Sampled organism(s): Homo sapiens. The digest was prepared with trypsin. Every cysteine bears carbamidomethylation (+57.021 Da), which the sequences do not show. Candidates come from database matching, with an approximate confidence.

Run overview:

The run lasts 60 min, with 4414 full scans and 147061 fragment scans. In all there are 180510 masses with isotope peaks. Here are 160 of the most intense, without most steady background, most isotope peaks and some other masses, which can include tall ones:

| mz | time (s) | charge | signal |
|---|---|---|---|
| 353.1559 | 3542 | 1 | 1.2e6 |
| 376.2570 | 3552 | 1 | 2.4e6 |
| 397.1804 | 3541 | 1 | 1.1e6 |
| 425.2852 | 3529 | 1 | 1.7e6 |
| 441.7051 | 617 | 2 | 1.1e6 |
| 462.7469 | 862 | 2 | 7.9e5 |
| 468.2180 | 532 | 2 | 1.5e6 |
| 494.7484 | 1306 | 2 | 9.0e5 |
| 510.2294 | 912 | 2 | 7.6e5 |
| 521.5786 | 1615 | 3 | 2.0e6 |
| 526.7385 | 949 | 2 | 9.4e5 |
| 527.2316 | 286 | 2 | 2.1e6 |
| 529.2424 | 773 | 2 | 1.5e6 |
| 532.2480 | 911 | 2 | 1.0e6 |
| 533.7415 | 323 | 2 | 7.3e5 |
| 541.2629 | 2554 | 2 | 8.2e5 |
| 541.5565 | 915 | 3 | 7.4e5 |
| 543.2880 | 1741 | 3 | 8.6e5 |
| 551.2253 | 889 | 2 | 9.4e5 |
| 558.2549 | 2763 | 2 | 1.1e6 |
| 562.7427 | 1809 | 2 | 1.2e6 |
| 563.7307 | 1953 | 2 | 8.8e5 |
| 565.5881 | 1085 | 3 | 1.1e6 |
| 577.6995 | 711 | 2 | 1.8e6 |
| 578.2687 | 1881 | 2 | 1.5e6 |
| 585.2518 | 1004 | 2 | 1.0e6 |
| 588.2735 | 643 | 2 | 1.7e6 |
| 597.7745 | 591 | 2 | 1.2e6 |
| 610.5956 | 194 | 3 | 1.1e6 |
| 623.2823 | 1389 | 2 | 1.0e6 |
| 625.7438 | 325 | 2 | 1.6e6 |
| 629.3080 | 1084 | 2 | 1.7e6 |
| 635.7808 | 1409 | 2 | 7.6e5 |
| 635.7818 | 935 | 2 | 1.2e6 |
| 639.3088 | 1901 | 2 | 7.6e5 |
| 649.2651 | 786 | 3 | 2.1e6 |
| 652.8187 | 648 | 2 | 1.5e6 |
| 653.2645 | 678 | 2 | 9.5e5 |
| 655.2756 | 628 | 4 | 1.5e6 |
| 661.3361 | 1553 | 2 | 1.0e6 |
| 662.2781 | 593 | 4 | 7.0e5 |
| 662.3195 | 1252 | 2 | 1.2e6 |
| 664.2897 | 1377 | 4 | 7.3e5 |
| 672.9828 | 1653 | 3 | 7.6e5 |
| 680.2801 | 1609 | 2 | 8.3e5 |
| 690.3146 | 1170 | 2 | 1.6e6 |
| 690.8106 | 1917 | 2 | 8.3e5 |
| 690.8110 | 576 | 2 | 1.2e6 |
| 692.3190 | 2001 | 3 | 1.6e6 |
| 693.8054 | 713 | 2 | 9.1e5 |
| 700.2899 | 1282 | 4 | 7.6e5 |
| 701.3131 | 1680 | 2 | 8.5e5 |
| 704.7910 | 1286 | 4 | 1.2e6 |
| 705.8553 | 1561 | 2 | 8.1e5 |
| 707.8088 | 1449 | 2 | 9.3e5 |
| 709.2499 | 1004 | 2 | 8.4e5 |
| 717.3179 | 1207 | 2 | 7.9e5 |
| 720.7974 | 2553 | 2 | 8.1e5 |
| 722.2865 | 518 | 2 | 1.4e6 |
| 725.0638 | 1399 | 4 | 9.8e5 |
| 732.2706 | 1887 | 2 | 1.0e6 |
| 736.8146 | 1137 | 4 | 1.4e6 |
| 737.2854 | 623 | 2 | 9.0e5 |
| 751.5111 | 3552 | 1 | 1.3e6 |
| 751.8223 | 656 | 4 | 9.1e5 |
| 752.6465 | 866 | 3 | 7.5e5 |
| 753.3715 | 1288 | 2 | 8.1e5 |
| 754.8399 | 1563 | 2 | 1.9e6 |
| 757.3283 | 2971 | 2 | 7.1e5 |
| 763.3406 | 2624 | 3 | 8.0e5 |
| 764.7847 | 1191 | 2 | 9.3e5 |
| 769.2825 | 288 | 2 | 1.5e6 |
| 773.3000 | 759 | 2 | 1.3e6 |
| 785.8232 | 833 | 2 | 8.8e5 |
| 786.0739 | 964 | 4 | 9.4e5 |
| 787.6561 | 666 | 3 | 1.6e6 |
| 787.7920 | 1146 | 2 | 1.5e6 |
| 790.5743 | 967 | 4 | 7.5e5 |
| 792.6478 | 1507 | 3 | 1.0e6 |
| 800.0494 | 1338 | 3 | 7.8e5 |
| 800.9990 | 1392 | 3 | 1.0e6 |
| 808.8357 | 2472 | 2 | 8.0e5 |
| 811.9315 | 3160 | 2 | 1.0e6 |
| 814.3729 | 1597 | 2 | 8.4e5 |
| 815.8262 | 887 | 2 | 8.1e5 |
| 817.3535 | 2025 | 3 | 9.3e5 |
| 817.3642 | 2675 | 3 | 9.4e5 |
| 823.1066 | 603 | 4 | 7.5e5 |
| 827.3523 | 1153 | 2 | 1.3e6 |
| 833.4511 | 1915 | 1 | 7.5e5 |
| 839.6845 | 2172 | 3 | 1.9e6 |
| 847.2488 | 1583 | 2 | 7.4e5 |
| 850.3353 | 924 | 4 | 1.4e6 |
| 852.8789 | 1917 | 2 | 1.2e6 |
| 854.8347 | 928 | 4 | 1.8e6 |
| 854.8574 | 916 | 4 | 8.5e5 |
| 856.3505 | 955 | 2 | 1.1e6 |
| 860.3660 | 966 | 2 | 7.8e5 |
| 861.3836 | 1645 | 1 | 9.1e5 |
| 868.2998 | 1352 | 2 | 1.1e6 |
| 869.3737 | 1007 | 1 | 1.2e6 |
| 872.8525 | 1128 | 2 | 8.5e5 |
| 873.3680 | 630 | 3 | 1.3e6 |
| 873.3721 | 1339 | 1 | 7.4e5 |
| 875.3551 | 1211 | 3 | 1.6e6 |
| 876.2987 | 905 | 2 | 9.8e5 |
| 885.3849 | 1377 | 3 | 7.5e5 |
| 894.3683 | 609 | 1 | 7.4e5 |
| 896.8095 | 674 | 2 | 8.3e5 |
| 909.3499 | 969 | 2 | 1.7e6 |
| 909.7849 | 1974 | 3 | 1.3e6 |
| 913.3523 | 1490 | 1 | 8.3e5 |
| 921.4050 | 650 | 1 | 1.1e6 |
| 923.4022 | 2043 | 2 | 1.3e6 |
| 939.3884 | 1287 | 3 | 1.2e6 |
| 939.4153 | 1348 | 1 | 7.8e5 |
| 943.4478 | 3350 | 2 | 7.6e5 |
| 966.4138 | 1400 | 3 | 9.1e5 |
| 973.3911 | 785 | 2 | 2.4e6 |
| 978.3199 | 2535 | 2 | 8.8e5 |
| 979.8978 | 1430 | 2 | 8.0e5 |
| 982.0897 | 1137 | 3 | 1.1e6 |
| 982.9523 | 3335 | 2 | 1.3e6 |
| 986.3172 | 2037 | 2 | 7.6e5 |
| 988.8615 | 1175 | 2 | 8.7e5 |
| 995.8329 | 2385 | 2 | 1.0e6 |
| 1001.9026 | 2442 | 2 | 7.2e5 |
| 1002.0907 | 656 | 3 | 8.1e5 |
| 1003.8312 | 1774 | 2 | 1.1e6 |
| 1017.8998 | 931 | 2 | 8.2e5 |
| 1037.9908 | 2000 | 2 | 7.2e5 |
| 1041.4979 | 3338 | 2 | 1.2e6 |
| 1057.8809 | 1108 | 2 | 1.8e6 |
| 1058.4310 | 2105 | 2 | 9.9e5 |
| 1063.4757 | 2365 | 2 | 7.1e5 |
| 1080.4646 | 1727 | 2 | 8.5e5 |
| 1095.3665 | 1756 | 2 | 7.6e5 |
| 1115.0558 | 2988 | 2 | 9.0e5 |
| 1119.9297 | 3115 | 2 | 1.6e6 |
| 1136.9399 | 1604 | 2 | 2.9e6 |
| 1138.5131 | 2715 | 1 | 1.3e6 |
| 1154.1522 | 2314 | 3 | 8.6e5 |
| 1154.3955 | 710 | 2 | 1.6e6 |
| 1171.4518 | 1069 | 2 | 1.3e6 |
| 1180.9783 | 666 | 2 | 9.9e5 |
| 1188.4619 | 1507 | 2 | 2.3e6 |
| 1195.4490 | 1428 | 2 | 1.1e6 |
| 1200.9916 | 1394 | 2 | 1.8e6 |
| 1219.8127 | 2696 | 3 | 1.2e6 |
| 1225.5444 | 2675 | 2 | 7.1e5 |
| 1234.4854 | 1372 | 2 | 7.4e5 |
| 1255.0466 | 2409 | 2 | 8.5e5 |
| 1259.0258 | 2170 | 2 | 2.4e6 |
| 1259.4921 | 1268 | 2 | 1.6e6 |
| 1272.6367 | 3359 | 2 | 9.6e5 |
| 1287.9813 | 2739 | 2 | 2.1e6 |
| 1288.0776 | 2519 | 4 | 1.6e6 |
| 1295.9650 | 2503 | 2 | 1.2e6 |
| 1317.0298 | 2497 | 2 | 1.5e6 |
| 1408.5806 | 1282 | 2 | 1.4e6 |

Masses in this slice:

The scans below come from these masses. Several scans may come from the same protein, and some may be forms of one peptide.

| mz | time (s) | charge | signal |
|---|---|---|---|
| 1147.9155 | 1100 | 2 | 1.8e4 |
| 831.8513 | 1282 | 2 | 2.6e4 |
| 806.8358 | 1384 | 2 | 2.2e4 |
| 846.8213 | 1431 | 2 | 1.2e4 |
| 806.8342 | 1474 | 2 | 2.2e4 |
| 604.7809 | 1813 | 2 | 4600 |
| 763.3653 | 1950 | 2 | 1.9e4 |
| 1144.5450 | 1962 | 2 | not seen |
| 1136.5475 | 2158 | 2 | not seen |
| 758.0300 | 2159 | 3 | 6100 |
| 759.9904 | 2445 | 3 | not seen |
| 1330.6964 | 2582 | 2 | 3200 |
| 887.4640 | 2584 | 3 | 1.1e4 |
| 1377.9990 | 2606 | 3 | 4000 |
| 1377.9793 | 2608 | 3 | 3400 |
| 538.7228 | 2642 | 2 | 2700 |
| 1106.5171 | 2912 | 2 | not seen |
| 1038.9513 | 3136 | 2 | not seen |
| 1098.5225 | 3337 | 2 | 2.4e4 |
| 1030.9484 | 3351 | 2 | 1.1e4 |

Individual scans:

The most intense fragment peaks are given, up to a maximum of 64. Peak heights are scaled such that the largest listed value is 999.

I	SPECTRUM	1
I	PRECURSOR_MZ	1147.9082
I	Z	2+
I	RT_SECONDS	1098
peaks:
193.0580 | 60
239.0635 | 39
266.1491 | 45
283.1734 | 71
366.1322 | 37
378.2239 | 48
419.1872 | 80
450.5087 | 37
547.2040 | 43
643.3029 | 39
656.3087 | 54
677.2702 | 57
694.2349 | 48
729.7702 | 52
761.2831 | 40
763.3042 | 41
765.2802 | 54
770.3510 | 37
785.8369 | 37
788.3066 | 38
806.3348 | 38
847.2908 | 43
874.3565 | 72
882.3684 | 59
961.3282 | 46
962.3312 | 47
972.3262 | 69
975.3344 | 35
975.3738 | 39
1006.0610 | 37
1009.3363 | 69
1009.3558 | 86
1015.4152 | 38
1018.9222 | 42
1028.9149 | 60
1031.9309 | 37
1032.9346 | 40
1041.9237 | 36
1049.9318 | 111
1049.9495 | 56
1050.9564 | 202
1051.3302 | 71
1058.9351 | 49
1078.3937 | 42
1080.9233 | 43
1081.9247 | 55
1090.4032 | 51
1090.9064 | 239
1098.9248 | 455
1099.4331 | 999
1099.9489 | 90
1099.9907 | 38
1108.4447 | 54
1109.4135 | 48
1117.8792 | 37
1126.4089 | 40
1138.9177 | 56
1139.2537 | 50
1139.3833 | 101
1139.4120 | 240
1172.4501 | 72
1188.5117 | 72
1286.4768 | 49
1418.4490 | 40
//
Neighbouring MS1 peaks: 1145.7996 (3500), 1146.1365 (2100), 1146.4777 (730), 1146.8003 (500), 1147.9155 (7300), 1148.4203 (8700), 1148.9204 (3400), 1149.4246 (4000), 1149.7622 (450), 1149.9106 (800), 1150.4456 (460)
Proposed sequence: unidentified

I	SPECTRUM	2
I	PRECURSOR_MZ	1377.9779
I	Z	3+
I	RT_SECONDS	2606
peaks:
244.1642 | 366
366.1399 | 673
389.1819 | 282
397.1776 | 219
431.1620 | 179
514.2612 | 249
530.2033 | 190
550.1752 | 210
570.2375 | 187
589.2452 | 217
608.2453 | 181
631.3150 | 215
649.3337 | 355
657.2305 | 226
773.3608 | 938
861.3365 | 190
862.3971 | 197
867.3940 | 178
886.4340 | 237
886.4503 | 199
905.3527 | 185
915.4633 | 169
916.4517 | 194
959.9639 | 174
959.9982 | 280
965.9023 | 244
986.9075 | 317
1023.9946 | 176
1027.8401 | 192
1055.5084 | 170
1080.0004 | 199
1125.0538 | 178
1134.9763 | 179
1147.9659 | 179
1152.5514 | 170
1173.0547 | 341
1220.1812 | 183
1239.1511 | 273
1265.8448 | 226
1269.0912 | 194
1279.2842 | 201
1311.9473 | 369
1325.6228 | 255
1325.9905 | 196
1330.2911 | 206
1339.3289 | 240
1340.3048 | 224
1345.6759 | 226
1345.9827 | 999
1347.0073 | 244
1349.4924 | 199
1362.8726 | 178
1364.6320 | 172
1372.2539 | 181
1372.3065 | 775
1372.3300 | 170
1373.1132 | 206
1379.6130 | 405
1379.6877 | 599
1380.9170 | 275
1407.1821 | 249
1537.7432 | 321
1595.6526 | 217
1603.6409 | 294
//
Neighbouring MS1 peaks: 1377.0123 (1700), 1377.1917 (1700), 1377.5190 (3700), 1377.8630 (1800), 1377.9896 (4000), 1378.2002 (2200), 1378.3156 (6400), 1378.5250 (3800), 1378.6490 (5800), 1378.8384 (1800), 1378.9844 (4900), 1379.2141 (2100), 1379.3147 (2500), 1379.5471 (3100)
Proposed sequence: VTPDHVQNTATLEITS[Phospho]PTTESPHSYTSTAVIPNCGTPK
Posterior probability: 0.20
Other candidates: VTPDHVQNT[Phospho]ATLEITSPTTESPHSYTSTAVIPNCGTPK (0.15); VTPDHVQNTAT[Phospho]LEITSPTTESPHSYTSTAVIPNCGTPK (0.15); none of these (0.50)
Annotated peaks for the first candidate:
244.1642,y2
530.2033,internal-PNCGT
631.3150,b6-H2O
649.3337,b6
773.3608,y7
886.4503,y8
915.4633,y17++
1173.0547,y22++
1269.0912,b23++
1345.6759,y13
1372.3065,precursor-NH3+++

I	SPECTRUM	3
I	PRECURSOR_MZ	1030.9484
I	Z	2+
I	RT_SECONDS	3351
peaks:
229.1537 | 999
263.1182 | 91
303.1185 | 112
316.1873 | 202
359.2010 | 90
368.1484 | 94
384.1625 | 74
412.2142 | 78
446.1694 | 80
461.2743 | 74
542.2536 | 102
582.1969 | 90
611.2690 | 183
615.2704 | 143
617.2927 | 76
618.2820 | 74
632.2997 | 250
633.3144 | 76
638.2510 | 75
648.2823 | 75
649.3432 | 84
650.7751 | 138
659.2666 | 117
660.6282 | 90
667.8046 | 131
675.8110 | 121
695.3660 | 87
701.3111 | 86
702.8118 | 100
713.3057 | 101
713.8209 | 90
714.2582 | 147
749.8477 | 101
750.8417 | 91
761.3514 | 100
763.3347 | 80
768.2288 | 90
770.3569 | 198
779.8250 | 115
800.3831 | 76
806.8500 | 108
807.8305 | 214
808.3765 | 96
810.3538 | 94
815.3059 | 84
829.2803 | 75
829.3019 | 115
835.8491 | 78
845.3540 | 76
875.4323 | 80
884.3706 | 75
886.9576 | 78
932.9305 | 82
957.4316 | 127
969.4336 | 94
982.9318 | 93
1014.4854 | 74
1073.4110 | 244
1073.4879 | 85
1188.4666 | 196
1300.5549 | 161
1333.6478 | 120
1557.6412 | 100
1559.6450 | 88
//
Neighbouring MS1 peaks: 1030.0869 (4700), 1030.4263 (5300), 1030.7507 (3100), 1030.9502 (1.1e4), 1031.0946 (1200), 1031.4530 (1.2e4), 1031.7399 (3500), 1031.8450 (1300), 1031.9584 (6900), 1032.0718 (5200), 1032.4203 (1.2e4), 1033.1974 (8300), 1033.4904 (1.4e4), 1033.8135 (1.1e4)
Proposed sequence: SKTS[Phospho]TEDLMNLEQGMSPI
Posterior probability: 0.45
Other candidates: S[Phospho]KTSTEDLMNLEQGMSPI (0.25); SKTST[Phospho]EDLMNLEQGMSPI (0.15); SKT[Phospho]STEDLMNLEQGMSPI (0.15)
Annotated peaks for the first candidate:
229.1537,y2
316.1873,y3
446.1694,internal-EQGM
615.2704,y6-NH3
632.2997,y6
650.7751,b11++
714.2582,b6
761.3514,y7
807.8305,b14++
829.3019,b7
1073.4110,b9
1300.5549,b11
1557.6412,b13

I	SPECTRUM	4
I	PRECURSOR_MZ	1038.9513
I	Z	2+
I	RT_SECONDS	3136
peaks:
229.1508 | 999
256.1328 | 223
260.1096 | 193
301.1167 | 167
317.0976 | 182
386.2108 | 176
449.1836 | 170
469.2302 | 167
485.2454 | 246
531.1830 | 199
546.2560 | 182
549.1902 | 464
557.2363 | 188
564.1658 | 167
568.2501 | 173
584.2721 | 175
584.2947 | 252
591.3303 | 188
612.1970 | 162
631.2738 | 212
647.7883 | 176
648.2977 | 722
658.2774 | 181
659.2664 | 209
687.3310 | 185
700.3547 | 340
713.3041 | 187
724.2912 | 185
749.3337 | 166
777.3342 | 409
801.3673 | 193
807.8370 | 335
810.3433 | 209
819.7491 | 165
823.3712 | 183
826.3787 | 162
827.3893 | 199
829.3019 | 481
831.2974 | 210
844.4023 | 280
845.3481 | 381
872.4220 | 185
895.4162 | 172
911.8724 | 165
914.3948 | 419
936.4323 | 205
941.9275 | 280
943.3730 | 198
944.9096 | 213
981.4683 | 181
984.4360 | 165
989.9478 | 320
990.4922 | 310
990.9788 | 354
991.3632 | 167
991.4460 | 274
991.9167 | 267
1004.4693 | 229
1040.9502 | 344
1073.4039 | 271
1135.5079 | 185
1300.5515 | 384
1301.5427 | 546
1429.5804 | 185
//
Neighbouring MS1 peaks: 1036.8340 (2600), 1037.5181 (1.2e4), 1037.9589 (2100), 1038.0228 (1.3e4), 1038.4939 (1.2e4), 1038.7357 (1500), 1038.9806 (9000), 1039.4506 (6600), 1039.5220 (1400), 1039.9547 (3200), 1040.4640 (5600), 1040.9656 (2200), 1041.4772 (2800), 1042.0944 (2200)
Proposed sequence: SKTS[Phospho]TEDLMNLEQGM[Oxidation]SPI
Posterior probability: 0.30
Other candidates: SKTST[Phospho]EDLMNLEQGM[Oxidation]SPI (0.15); S[Phospho]KTSTEDLMNLEQGM[Oxidation]SPI (0.10); SKT[Phospho]STEDLMNLEQGM[Oxidation]SPI (0.05); none of these (0.40)
Annotated peaks for the first candidate:
229.1508,y2
386.2108,b4-H3PO4
631.2738,y6-NH3
648.2977,y6
777.3342,y7
807.8370,b14++
829.3019,b7
844.4023,b8-H3PO4
872.4220,y8-H2O
989.9478,precursor-H3PO4++
1004.4693,y9
1073.4039,b9
1135.5079,y10
1300.5515,b11
1429.5804,b12

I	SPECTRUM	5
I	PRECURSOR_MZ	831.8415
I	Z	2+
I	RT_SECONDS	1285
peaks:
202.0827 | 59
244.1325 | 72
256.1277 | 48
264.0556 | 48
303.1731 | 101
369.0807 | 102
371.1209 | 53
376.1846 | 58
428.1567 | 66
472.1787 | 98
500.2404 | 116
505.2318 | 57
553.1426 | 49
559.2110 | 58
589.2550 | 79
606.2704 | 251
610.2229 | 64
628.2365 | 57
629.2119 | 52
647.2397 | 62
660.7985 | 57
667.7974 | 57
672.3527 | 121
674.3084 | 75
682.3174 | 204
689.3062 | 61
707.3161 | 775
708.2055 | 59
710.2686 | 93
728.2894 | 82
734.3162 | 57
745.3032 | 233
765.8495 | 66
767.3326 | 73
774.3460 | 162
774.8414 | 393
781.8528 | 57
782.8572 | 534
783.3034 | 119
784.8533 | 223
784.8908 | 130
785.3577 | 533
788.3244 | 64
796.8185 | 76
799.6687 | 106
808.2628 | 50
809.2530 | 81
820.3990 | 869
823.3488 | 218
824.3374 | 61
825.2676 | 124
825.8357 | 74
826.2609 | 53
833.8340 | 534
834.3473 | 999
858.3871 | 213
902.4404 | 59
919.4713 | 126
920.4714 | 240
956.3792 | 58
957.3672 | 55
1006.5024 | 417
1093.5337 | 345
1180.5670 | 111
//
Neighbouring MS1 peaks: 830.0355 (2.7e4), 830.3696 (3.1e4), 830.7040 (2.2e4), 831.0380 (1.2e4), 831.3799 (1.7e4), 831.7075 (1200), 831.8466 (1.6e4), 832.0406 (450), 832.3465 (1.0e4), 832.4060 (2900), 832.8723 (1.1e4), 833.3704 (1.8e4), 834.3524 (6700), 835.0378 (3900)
Proposed sequence: SNS[Phospho]NSSSVITTEDNK
Posterior probability: 0.95
Annotated peaks:
202.0827,b2
244.1325,y2-NH3
369.0807,b3
376.1846,y3
472.1787,b5-H3PO4
505.2318,y4
559.2110,b6-H3PO4
589.2550,y5-NH3
606.2704,y5
682.3174,y13-H3PO4++
689.3062,y6-H2O
707.3161,y6
745.3032,b8-H3PO4
782.8572,precursor-H3PO4++
788.3244,y14++
820.3990,y7
823.3488,precursor-NH3++
825.2676,b8-H2O
826.2609,b8-NH3
858.3871,b9-H3PO4
902.4404,y8-NH3
919.4713,y8
956.3792,b9
1006.5024,y9
1093.5337,y10
1180.5670,y11

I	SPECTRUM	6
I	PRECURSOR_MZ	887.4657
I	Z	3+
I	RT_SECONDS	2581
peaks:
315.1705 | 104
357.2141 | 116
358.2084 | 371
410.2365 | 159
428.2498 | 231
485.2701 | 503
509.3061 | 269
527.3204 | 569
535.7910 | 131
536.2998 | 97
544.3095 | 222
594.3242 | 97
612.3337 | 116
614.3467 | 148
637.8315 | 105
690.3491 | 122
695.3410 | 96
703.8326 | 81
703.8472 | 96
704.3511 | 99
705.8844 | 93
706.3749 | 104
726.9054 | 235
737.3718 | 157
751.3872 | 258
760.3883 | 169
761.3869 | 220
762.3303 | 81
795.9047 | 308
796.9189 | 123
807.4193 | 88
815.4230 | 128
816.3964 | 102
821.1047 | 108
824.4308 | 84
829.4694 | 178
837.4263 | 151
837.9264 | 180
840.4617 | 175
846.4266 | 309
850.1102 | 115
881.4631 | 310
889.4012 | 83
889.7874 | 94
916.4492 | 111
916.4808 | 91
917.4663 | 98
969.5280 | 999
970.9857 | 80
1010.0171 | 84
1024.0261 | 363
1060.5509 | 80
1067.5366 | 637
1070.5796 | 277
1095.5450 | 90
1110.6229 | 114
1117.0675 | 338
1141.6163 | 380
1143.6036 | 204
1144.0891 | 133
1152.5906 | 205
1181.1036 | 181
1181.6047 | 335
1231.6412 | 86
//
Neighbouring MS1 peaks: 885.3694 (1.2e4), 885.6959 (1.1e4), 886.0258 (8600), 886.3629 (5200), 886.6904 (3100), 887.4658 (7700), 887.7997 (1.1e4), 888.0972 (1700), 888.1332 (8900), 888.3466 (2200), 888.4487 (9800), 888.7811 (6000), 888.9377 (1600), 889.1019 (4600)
Proposed sequence: LSVGAVSSKPTT[Phospho]PTIATPQTVSVPNK
Posterior probability: 0.60
Other candidates: LSVGAVSSKPT[Phospho]TPTIATPQTVSVPNK (0.35)
Annotated peaks for the first candidate:
357.2141,b4
358.2084,y3
410.2365,b5-H2O
428.2498,b5
485.2701,y9++
509.3061,b6-H2O
527.3204,b6
535.7910,y10++
544.3095,y5
612.3337,internal-PQTVSV
614.3467,b7
695.3410,b14-NH3++
703.8472,b14++
704.3511,b14++ M+1
726.9054,y14++
751.3872,b15-H2O++
760.3883,b15++
795.9047,b16++
829.4694,b9
837.4263,b17-H2O++
837.9264,b17-NH3++
846.4266,b17++
881.4631,precursor-H2O+++
916.4492,y17++
969.5280,y9
1024.0261,y19++
1067.5366,y20++
1070.5796,y10
1110.6229,b12-H3PO4
1117.0675,y21++
1141.6163,y11
1144.0891,y22-NH3++
1152.5906,y22++
1181.1036,y23++
1181.6047,y23++ M+1

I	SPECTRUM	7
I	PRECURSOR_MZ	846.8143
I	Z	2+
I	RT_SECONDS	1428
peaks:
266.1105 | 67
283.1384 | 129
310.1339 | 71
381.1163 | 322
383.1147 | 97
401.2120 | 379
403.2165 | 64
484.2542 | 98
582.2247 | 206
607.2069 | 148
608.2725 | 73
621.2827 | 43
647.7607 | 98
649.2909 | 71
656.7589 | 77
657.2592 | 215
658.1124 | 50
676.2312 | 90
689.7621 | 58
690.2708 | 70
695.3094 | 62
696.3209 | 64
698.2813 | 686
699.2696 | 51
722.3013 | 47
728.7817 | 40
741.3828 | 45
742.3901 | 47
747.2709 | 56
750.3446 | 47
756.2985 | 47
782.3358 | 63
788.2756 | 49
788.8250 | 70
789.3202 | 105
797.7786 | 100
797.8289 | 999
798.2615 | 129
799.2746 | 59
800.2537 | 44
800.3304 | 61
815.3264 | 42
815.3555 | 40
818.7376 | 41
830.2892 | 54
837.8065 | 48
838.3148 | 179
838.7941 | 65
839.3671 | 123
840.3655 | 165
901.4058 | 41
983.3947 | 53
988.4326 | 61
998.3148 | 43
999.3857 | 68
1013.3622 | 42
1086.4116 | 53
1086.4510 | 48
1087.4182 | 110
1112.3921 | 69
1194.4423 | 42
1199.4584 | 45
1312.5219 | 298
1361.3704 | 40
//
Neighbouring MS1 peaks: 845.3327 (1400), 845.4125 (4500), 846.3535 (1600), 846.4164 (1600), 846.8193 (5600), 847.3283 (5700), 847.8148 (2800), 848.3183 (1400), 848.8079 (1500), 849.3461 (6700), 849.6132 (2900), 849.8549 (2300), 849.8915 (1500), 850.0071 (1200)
Proposed sequence: AQT[Phospho]PESCGSLT[Phospho]PER
Posterior probability: 0.99
Annotated peaks:
283.1384,b3-H3PO4
381.1163,b3
401.2120,y3
484.2542,y4-H3PO4
582.2247,y4
607.2069,b5
647.7607,y11-H2O++
656.7589,y11++
676.2312,b6-H2O
695.3094,y5
698.2813,y12-H3PO4++
741.3828,y7-H3PO4
747.2709,y12++
756.2985,b7-H3PO4
782.3358,y6
797.8289,precursor-H3PO4++
837.8065,precursor-H2O++
838.3148,precursor-NH3++
839.3671,y7
901.4058,y8-H3PO4
988.4326,y9-H3PO4
998.3148,b9
999.3857,y8
1086.4116,y9
1194.4423,b11-H3PO4
1312.5219,y11

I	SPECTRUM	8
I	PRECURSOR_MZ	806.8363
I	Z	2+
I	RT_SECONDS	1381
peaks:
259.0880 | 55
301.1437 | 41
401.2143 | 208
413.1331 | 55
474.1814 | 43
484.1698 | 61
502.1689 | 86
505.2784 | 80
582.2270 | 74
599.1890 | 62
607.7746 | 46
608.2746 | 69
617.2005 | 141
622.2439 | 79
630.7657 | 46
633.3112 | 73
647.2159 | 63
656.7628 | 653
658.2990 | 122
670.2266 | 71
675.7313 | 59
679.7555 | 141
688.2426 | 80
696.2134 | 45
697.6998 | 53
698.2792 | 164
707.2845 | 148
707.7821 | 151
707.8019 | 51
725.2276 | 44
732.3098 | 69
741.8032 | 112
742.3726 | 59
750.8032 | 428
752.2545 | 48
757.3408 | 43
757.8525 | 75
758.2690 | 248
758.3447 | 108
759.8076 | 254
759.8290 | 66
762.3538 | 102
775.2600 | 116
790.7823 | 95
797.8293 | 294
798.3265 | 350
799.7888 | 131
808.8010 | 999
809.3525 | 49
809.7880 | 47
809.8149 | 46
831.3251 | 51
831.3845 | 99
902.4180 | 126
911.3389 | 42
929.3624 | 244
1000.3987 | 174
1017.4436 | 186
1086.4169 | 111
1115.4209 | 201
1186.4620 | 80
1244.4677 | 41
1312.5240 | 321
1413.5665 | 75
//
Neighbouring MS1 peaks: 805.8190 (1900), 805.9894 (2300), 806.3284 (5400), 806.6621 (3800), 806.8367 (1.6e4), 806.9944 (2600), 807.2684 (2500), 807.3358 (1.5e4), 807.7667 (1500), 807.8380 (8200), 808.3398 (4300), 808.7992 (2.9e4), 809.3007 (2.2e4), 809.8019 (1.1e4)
Compared with scan 7, this peptide measures about 79.96 Da lighter. Shared peaks include scan 7's y3, y4, y9, y11 and y11++. Shifted by that mass, divided by the ion's charge: that scan's y12++ to 707.2845.
Proposed sequence: AQTPESCGSLT[Phospho]PER
Posterior probability: 0.85
Other candidates: none of these (0.15)
Annotated peaks:
401.2143,y3
582.2270,y4
607.7746,y11-H3PO4++
608.2746,y11-H3PO4++ M+1
656.7628,y11++
658.2990,y12-H3PO4++
698.2792,y12-H2O++
707.2845,y12++
707.7821,y12++ M+1
757.8525,precursor-H3PO4++
797.8293,precursor-H2O++
798.3265,precursor-NH3++
831.3251,b8
1086.4169,y9
1312.5240,y11
1413.5665,y12

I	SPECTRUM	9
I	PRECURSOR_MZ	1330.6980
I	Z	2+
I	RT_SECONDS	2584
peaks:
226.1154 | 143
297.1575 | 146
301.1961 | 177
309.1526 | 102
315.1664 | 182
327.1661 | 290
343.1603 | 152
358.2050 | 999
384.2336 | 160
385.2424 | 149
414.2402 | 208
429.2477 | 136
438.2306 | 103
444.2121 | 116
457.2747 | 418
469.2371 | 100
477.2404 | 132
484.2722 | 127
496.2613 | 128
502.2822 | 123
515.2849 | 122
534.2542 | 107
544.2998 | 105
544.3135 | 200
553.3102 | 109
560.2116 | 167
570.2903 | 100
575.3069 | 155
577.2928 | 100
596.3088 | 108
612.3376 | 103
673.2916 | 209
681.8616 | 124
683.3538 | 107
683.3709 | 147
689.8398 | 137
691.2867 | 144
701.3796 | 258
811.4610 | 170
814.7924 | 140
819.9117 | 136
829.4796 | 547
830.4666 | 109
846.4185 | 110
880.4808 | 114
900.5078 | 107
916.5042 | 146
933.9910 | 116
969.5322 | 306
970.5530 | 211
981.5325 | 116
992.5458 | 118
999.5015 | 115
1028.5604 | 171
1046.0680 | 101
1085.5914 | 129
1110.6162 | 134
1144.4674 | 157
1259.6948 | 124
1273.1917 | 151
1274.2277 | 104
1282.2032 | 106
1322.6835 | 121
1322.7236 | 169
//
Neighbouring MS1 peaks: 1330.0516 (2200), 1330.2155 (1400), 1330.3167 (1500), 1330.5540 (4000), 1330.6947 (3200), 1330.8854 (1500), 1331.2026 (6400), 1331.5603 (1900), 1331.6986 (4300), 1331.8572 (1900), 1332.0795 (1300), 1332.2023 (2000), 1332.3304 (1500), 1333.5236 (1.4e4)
Proposed sequence: LSVGAVSSKPTTPTIAT[Phospho]PQTVSVPNK
Posterior probability: 0.25
Other candidates: LSVGAVSSKPTT[Phospho]PTIATPQTVSVPNK (0.15); LSVGAVSSKPTTPT[Phospho]IATPQTVSVPNK (0.10); LSVGAVSSKPT[Phospho]TPTIATPQTVSVPNK (0.05); none of these (0.45)
Annotated peaks for the first candidate:
309.1526,internal-PQT-H2O
315.1664,internal-SVGA
327.1661,internal-PQT
358.2050,y3
457.2747,y4
544.3135,y5
683.3709,b8-H2O
701.3796,b8
811.4610,b9-H2O
829.4796,b9
846.4185,b17++
969.5322,y9
1110.6162,b12-H2O

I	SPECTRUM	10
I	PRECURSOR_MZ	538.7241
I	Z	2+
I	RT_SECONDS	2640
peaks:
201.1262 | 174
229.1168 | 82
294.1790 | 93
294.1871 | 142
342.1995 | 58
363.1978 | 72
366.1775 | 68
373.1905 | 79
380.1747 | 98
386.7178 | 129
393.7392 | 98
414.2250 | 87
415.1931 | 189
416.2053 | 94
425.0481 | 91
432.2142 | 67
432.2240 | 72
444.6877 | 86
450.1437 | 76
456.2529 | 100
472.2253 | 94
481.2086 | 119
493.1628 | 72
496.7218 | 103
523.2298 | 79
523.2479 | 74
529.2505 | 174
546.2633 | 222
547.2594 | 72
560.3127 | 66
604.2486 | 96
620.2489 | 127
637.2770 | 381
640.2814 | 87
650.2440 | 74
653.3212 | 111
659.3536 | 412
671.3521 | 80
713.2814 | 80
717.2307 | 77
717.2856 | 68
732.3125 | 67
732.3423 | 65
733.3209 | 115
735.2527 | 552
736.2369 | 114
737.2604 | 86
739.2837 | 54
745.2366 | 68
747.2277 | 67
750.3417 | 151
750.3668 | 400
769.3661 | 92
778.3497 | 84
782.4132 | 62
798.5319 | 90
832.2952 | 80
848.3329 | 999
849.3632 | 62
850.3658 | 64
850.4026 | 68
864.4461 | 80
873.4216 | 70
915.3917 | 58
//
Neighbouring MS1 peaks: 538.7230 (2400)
Proposed sequence: DLLNCS[Phospho]FK
Posterior probability: 0.95
Annotated peaks:
229.1168,b2
294.1790,y2
342.1995,b3
363.1978,y3-H3PO4
432.2240,y7-H3PO4++
481.2086,y7++
523.2298,y4-H3PO4
637.2770,y5-H3PO4
717.2307,y5-H2O
735.2527,y5
848.3329,y6

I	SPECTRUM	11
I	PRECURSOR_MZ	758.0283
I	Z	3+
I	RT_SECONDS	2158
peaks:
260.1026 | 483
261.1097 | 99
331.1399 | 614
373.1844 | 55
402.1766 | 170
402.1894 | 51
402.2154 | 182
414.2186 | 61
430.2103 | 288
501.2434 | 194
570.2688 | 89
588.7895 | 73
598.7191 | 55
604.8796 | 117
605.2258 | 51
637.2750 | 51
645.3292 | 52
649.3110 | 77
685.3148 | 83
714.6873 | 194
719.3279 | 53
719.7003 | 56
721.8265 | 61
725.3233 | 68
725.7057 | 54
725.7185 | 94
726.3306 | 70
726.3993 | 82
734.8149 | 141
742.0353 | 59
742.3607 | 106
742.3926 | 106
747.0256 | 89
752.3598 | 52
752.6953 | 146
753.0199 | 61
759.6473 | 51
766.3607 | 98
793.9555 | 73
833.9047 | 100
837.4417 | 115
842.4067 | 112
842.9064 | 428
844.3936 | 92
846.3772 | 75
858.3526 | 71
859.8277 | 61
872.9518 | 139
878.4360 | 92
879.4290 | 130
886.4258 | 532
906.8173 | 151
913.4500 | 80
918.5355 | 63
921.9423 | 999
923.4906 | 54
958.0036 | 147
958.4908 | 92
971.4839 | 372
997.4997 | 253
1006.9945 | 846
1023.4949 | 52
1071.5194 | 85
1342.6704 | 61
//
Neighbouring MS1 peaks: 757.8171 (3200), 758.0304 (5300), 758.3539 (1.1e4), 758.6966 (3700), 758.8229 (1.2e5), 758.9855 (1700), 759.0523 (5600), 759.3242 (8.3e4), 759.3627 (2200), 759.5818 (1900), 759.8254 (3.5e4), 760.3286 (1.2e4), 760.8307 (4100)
Proposed sequence: MQAVASPVRPAS[Phospho]PSAPLQDNR
Posterior probability: 0.90
Annotated peaks:
260.1026,b2
331.1399,b3
402.2154,a4
430.2103,b4
501.2434,b5
570.2688,b6-H2O
645.3292,y5
721.8265,b14-NH3++
752.3598,precursor-NH3+++
833.9047,y15-H2O++
837.4417,y16-H3PO4++
842.9064,y15++
872.9518,y17-H3PO4++
886.4258,y16++
921.9423,y17++
958.0036,y19-H3PO4++
971.4839,y18++
997.4997,y9
1006.9945,y19++

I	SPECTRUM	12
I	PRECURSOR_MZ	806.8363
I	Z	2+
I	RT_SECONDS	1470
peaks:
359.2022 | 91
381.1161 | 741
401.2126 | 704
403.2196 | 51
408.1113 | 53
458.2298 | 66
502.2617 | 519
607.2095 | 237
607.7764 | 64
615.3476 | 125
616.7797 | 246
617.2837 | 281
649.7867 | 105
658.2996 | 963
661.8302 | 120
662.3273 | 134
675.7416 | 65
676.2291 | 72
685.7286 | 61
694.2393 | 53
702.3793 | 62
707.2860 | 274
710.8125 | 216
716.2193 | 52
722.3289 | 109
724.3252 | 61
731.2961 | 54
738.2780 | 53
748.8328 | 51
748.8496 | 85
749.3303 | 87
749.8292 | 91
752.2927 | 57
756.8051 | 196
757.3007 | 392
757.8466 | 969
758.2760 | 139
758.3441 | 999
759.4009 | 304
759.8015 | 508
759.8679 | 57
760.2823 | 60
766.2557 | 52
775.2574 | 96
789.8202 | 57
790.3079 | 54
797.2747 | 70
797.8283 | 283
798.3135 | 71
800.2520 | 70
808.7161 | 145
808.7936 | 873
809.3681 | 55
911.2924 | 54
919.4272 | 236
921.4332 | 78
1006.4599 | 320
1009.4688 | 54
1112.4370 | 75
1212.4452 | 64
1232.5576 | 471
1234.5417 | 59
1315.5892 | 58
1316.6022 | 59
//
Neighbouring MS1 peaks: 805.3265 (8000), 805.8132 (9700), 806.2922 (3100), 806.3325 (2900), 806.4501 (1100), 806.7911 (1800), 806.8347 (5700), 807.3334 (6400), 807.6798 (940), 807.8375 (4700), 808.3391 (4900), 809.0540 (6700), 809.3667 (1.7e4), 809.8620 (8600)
Relative to scan 7, the neutral mass is about 79.96 Da lighter. The peaks in common include that scan's b3, b5 and y3. Shifted by that mass: scan 7's y4 to 502.2617, y5 to 615.3476, y6 to 702.3793, y7 to 759.4009, y8 to 919.4272.
Proposed sequence: AQT[Phospho]PESCGSLTPER
Posterior probability: 0.99
Annotated peaks:
381.1161,b3
401.2126,y3
502.2617,y4
607.2095,b5
607.7764,y11-H2O++
615.3476,y5
616.7797,y11++
617.2837,y11++ M+1
658.2996,y12-H3PO4++
676.2291,b6-H2O
694.2393,b6
702.3793,y6
707.2860,y12++
722.3289,y13-H3PO4++
757.8466,precursor-H3PO4++
758.3441,precursor-H3PO4++ M+1
759.4009,y7
797.8283,precursor-H2O++
798.3135,precursor-NH3++
911.2924,b8
919.4272,y8
1006.4599,y9
1212.4452,b11
1232.5576,y11
1315.5892,y12-H3PO4
1316.6022,y12-H3PO4 M+1

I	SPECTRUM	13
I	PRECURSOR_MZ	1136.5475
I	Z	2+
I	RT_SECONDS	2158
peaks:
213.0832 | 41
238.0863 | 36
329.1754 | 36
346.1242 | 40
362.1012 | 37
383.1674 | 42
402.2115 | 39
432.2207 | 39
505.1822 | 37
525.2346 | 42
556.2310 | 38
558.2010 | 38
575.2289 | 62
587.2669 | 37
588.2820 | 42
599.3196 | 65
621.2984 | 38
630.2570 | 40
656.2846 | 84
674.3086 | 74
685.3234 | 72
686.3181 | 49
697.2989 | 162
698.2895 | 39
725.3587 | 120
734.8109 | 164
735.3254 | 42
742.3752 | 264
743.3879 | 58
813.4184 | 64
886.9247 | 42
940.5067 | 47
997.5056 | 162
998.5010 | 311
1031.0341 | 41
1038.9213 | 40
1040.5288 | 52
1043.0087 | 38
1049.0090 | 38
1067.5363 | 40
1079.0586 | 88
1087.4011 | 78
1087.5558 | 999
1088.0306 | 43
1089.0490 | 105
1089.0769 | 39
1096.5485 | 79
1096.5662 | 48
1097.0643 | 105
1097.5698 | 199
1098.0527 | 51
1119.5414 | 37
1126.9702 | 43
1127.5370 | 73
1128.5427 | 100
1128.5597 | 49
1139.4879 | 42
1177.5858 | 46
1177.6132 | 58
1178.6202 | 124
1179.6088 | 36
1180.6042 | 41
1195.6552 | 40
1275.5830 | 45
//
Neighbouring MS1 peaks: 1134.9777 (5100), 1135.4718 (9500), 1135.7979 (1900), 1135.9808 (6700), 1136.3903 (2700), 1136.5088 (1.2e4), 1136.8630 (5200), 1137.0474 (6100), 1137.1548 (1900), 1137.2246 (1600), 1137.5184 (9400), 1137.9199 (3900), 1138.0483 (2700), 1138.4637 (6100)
Proposed sequence: MQAVASPVRPAS[Phospho]PSAPLQDNR
Posterior probability: 0.75
Other candidates: none of these (0.25)
Annotated peaks:
588.2820,b6
685.3234,b7
725.3587,y6-NH3
742.3752,y6
813.4184,y7
940.5067,b9
997.5056,y9
998.5010,y19-NH3++
1087.5558,precursor-H3PO4++
1127.5370,precursor-H2O++
1177.6132,b12-H3PO4
1275.5830,b12

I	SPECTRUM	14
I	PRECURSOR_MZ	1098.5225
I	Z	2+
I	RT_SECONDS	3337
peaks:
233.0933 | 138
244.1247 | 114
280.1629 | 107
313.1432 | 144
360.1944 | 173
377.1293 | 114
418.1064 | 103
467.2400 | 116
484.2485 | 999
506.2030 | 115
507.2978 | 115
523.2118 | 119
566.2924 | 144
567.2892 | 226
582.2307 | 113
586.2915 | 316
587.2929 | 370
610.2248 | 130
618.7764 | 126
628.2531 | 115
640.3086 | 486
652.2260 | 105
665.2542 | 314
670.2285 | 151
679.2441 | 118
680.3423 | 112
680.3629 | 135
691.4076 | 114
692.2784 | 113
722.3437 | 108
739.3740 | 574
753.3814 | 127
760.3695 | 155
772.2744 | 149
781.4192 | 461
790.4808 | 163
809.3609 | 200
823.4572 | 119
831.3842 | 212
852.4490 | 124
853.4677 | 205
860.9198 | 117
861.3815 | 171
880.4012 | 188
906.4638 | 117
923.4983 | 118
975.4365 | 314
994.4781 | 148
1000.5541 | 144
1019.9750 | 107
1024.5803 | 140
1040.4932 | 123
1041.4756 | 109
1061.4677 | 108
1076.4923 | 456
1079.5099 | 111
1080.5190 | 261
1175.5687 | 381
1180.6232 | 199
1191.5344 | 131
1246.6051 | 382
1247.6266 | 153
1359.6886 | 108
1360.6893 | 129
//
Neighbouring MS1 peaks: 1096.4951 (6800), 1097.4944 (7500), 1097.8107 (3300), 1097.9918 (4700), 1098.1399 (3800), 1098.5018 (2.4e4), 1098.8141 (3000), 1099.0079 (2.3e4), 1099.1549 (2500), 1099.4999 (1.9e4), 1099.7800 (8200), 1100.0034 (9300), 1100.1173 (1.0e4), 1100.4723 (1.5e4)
Proposed sequence: TMS[Phospho]PIQVLAVTGSASSPEQGR
Posterior probability: 0.90
Other candidates: T[Phospho]MSPIQVLAVTGSASSPEQGR (0.10)
Annotated peaks for the first candidate:
233.0933,b2
360.1944,y3
582.2307,a5
586.2915,y5
610.2248,b5
640.3086,b6-H3PO4
680.3423,y14++
739.3740,b7-H3PO4
760.3695,y7
831.3842,y8
852.4490,b8-H3PO4
923.4983,b9-H3PO4
975.4365,y10
1076.4923,y11
1175.5687,y12
1180.6232,b12-H3PO4
1246.6051,y13
1359.6886,y14
1360.6893,y14 M+1

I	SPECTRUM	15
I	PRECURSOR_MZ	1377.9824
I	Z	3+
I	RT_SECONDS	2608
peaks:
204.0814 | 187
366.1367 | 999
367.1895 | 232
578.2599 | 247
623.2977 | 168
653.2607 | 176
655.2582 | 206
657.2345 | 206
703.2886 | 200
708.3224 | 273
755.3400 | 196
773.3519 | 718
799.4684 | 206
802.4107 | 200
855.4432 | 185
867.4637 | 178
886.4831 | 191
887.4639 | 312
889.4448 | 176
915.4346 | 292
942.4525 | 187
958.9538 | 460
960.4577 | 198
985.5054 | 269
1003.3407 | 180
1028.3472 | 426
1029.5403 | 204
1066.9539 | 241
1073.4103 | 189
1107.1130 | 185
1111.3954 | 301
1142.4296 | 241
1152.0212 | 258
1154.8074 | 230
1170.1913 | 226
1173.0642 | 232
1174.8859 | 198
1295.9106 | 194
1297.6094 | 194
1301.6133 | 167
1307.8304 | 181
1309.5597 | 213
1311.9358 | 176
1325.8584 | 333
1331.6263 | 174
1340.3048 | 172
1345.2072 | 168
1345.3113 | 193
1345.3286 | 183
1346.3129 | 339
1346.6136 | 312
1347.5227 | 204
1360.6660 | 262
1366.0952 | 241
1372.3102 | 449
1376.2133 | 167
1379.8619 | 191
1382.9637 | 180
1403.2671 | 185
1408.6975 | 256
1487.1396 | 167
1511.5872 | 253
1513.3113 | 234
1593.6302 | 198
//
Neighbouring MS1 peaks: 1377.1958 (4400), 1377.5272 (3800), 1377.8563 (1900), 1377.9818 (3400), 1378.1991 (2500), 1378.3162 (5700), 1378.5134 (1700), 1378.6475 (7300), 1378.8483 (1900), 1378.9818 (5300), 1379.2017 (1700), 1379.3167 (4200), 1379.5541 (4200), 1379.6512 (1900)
Proposed sequence: VT[Phospho]PDHVQNTATLEITSPTTESPHSYTSTAVIPNCGTPK
Posterior probability: 0.20
Other candidates: VTPDHVQNTATLEITS[Phospho]PTTESPHSYTSTAVIPNCGTPK (0.15); VTPDHVQNT[Phospho]ATLEITSPTTESPHSYTSTAVIPNCGTPK (0.10); VTPDHVQNTAT[Phospho]LEITSPTTESPHSYTSTAVIPNCGTPK (0.05); none of these (0.50)
Annotated peaks for the first candidate:
755.3400,y7-H2O
773.3519,y7
915.4346,y17++
958.9538,y18++
985.5054,y9
1152.0212,b21++
1173.0642,y22++
1345.3113,precursor-H3PO4+++
1372.3102,precursor-NH3+++

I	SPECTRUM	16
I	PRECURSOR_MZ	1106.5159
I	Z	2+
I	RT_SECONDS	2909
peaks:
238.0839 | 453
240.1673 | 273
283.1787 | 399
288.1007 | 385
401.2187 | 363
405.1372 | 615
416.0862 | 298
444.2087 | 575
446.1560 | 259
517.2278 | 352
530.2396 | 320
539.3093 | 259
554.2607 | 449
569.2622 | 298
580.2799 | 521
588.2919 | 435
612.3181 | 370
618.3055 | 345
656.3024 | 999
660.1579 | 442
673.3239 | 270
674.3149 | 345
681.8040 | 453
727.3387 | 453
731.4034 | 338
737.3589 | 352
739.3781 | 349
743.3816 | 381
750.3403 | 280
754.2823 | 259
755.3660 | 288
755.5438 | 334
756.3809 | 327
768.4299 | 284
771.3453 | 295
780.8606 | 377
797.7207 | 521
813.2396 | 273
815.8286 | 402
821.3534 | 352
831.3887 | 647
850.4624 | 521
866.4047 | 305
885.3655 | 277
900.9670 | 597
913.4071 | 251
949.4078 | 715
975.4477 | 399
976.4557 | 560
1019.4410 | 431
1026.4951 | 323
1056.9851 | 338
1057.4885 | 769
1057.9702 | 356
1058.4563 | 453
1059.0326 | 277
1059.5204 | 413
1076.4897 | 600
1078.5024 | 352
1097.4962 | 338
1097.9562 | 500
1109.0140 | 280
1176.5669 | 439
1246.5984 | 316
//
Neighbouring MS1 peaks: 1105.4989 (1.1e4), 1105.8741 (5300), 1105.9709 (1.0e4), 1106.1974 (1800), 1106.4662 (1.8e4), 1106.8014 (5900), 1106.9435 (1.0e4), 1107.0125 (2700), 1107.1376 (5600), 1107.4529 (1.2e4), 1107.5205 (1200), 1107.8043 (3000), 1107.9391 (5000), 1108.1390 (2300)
Relative to scan 14, the neutral mass is about 15.99 Da heavier. The peaks in common include scan 14's y8, y10, y11 and y13.
Proposed sequence: T[Phospho]M[Oxidation]SPIQVLAVTGSASSPEQGR
Posterior probability: 0.60
Other candidates: TM[Oxidation]S[Phospho]PIQVLAVTGSASSPEQGR (0.40)
Annotated peaks for the first candidate:
416.0862,b3
530.2396,y11-NH3++
569.2622,y5-NH3
588.2919,y12++
656.3024,b6-H3PO4
673.3239,y6
754.2823,b6
755.3660,b7-H3PO4
831.3887,y8
850.4624,y17++
949.4078,b8-NH3
975.4477,y10
1076.4897,y11
1097.4962,precursor-H2O++
1246.5984,y13

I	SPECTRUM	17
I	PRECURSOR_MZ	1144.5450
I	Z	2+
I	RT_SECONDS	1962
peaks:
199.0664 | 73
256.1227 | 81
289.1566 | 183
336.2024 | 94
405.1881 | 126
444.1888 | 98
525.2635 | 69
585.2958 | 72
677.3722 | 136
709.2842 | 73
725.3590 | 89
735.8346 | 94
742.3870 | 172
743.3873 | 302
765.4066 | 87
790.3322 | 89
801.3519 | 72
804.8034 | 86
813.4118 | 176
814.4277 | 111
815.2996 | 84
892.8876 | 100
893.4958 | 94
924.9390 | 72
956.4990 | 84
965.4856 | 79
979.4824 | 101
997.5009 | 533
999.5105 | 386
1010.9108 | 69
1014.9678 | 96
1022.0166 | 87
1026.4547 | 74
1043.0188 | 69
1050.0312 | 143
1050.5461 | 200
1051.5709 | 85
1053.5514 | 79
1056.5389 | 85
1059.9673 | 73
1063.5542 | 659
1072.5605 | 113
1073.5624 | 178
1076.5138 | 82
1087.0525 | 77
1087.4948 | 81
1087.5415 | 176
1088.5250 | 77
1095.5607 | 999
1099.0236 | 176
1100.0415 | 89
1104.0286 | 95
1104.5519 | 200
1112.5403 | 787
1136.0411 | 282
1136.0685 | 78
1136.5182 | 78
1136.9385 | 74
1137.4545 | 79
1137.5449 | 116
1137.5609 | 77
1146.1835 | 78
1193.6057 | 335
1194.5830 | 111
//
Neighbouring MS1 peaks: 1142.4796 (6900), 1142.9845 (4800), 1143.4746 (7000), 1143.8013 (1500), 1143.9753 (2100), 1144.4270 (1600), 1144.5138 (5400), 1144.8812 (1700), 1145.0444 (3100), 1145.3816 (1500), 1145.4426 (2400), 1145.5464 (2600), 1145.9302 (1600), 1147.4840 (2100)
Proposed sequence: M[Oxidation]QAVASPVRPAS[Phospho]PSAPLQDNR
Posterior probability: 0.85
Other candidates: none of these (0.15)
Annotated peaks:
289.1566,y2
725.3590,y6-NH3
735.8346,y13-H2O++
742.3870,y6
813.4118,y7
956.4990,b9
979.4824,y9-H2O
997.5009,y9
1053.5514,b10
1095.5607,precursor-H3PO4++
1112.5403,precursor-CH4SO++
1136.0411,precursor-NH3++
1137.5609,y11-H3PO4
1193.6057,b12-H3PO4

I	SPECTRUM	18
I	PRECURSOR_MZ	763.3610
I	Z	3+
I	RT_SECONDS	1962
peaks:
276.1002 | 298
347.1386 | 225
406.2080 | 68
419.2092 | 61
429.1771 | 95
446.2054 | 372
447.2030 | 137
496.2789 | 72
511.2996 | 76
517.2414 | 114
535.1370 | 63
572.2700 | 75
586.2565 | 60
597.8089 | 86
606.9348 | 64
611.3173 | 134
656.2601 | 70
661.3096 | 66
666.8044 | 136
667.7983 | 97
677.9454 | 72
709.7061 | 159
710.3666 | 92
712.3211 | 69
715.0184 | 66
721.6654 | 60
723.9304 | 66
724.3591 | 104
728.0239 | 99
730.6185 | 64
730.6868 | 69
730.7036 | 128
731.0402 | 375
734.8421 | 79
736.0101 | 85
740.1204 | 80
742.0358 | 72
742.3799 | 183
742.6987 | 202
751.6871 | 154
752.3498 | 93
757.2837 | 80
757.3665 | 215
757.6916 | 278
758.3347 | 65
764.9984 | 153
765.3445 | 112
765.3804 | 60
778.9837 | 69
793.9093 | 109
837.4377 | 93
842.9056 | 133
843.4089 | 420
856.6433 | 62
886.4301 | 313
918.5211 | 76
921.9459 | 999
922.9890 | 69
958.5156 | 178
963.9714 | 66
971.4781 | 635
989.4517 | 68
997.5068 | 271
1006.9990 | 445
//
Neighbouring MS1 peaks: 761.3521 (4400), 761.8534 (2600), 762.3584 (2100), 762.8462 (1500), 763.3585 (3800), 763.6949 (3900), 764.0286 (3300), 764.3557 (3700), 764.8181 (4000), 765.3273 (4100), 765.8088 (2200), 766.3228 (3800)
Relative to scan 11, this peptide measures about 16.00 Da heavier. Shared peaks include that scan's y9, y15++, y16++, y17++, y18++ and y19++. Shifted by that mass: scan 11's b2 to 276.1002, b3 to 347.1386, b4 to 446.2054, b5 to 517.2414.
Proposed sequence: M[Oxidation]QAVASPVRPAS[Phospho]PSAPLQDNR
Posterior probability: 0.85
Other candidates: none of these (0.15)
Annotated peaks:
276.1002,b2
347.1386,b3
429.1771,b4-NH3
446.2054,b4
517.2414,b5
586.2565,b6-H2O
666.8044,y12++
730.7036,precursor-H3PO4+++
742.0358,precursor-CH4SO+++
742.3799,y6
757.3665,precursor-H2O+++
757.6916,precursor-NH3+++
765.3445,b15-NH3++
837.4377,y16-H3PO4++
842.9056,y15++
886.4301,y16++
921.9459,y17++
971.4781,y18++
997.5068,y9
1006.9990,y19++

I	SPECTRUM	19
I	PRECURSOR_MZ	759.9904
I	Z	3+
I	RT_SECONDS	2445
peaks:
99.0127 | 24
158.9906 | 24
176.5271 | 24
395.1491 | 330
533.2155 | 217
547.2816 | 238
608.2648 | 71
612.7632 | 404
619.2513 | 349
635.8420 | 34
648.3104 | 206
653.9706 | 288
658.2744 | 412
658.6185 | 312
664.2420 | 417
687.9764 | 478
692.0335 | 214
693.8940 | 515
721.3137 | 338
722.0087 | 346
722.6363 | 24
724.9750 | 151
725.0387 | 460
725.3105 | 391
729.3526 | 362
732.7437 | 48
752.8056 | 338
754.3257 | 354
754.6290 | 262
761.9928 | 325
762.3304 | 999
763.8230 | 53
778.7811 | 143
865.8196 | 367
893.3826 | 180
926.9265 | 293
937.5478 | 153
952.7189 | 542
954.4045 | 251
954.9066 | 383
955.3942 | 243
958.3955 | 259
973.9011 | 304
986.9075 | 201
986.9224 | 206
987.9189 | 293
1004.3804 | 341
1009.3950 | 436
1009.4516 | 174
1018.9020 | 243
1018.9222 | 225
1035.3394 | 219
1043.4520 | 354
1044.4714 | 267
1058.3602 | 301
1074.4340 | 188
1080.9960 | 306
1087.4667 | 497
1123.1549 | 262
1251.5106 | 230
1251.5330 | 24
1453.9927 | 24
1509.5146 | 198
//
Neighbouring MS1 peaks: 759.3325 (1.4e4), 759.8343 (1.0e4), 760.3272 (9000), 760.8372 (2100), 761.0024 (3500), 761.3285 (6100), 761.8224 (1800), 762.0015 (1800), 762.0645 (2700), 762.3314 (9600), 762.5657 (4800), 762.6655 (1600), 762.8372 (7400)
Proposed sequence: unknown

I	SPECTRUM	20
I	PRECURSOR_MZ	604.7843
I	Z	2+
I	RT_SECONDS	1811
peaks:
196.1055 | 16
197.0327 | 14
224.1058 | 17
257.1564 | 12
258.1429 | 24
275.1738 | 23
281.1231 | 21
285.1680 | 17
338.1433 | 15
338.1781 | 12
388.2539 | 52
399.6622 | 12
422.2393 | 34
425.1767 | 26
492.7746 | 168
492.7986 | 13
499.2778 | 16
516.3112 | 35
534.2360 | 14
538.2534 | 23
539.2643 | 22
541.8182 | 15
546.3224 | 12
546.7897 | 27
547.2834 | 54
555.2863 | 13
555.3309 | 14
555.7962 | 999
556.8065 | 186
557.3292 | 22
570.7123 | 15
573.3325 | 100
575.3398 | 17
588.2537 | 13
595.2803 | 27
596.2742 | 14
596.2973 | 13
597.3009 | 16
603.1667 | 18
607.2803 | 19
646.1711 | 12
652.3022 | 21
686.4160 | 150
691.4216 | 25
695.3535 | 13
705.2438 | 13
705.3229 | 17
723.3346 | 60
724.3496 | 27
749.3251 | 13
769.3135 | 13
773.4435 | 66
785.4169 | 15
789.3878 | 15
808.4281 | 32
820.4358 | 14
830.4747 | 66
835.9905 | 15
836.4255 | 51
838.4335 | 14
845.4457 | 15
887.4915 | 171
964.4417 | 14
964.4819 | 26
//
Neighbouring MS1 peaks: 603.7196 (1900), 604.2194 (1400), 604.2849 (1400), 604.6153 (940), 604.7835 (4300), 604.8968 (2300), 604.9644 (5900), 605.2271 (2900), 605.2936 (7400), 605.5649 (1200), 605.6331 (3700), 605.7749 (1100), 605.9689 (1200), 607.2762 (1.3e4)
Proposed sequence: GS[Phospho]PGGSLGGALQK
Posterior probability: 0.99
Annotated peaks:
197.0327,a2
258.1429,y2-NH3
281.1231,b4-H3PO4
338.1433,b5-H3PO4
388.2539,y3
425.1767,b6-H3PO4
492.7746,y11++
516.3112,y5
555.7962,precursor-H3PO4++
573.3325,y6
595.2803,b8-H3PO4
596.2742,precursor-NH3++
652.3022,b9-H3PO4
686.4160,y7
723.3346,b10-H3PO4
773.4435,y8
830.4747,y9
836.4255,b11-H3PO4
887.4915,y10
964.4819,b12-H3PO4

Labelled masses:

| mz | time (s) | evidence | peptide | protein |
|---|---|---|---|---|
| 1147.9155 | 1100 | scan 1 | not assigned | - |
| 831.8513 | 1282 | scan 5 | SNS[Phospho]NSSSVITTEDNK | FILIP1L |
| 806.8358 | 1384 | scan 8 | AQTPESCGSLT[Phospho]PER | FILIP1L |
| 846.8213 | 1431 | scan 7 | AQT[Phospho]PESCGSLT[Phospho]PER | FILIP1L |
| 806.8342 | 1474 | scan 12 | AQT[Phospho]PESCGSLTPER | FILIP1L |
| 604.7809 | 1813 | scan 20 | GS[Phospho]PGGSLGGALQK | INVS |
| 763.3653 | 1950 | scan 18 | M[Oxidation]QAVASPVRPAS[Phospho]PSAPLQDNR | FILIP1L |
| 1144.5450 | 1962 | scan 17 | M[Oxidation]QAVASPVRPAS[Phospho]PSAPLQDNR | FILIP1L |
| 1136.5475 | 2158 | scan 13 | MQAVASPVRPAS[Phospho]PSAPLQDNR (uncertain) | FILIP1L, if the peptide is right |
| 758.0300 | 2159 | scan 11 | MQAVASPVRPAS[Phospho]PSAPLQDNR | FILIP1L |
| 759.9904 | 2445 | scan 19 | not assigned | - |
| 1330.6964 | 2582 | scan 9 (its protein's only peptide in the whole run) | LSVGAVSSKPTTPTIAT[Phospho]PQTVSVPNK (only a guess) | TAF9B, if the peptide is right (rests on one peptide) |
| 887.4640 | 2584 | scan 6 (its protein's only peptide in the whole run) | LSVGAVSSKPTT[Phospho]PTIATPQTVSVPNK (site uncertain) | TAF9B (rests on one peptide) |
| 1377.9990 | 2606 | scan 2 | VTPDHVQNTATLEITS[Phospho]PTTESPHSYTSTAVIPNCGTPK (only a guess) | FILIP1L, if the peptide is right |
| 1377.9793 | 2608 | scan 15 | VT[Phospho]PDHVQNTATLEITSPTTESPHSYTSTAVIPNCGTPK (only a guess) | FILIP1L, if the peptide is right |
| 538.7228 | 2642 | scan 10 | DLLNCS[Phospho]FK | NAMPT |
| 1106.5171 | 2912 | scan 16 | T[Phospho]M[Oxidation]SPIQVLAVTGSASSPEQGR (site uncertain) | FILIP1L |
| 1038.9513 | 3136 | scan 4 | SKTS[Phospho]TEDLMNLEQGM[Oxidation]SPI (only a guess) | FILIP1L, if the peptide is right |
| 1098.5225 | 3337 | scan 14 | TMS[Phospho]PIQVLAVTGSASSPEQGR (site uncertain) | FILIP1L |
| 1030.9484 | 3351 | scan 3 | SKTS[Phospho]TEDLMNLEQGMSPI (site uncertain) | FILIP1L |

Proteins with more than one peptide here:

- Scans 3, 5, 7, 8, 11, 12, 14, 16, 17 and 18: 5 peptides of Filamin A-interacting protein 1-like (FILIP1L, Q4L180). These scans cover residues 959-976, 984-1018, 1047-1061 and 1071-1091 of its 1135 residues. Scans 2, 4, 13 and 15 may belong here too.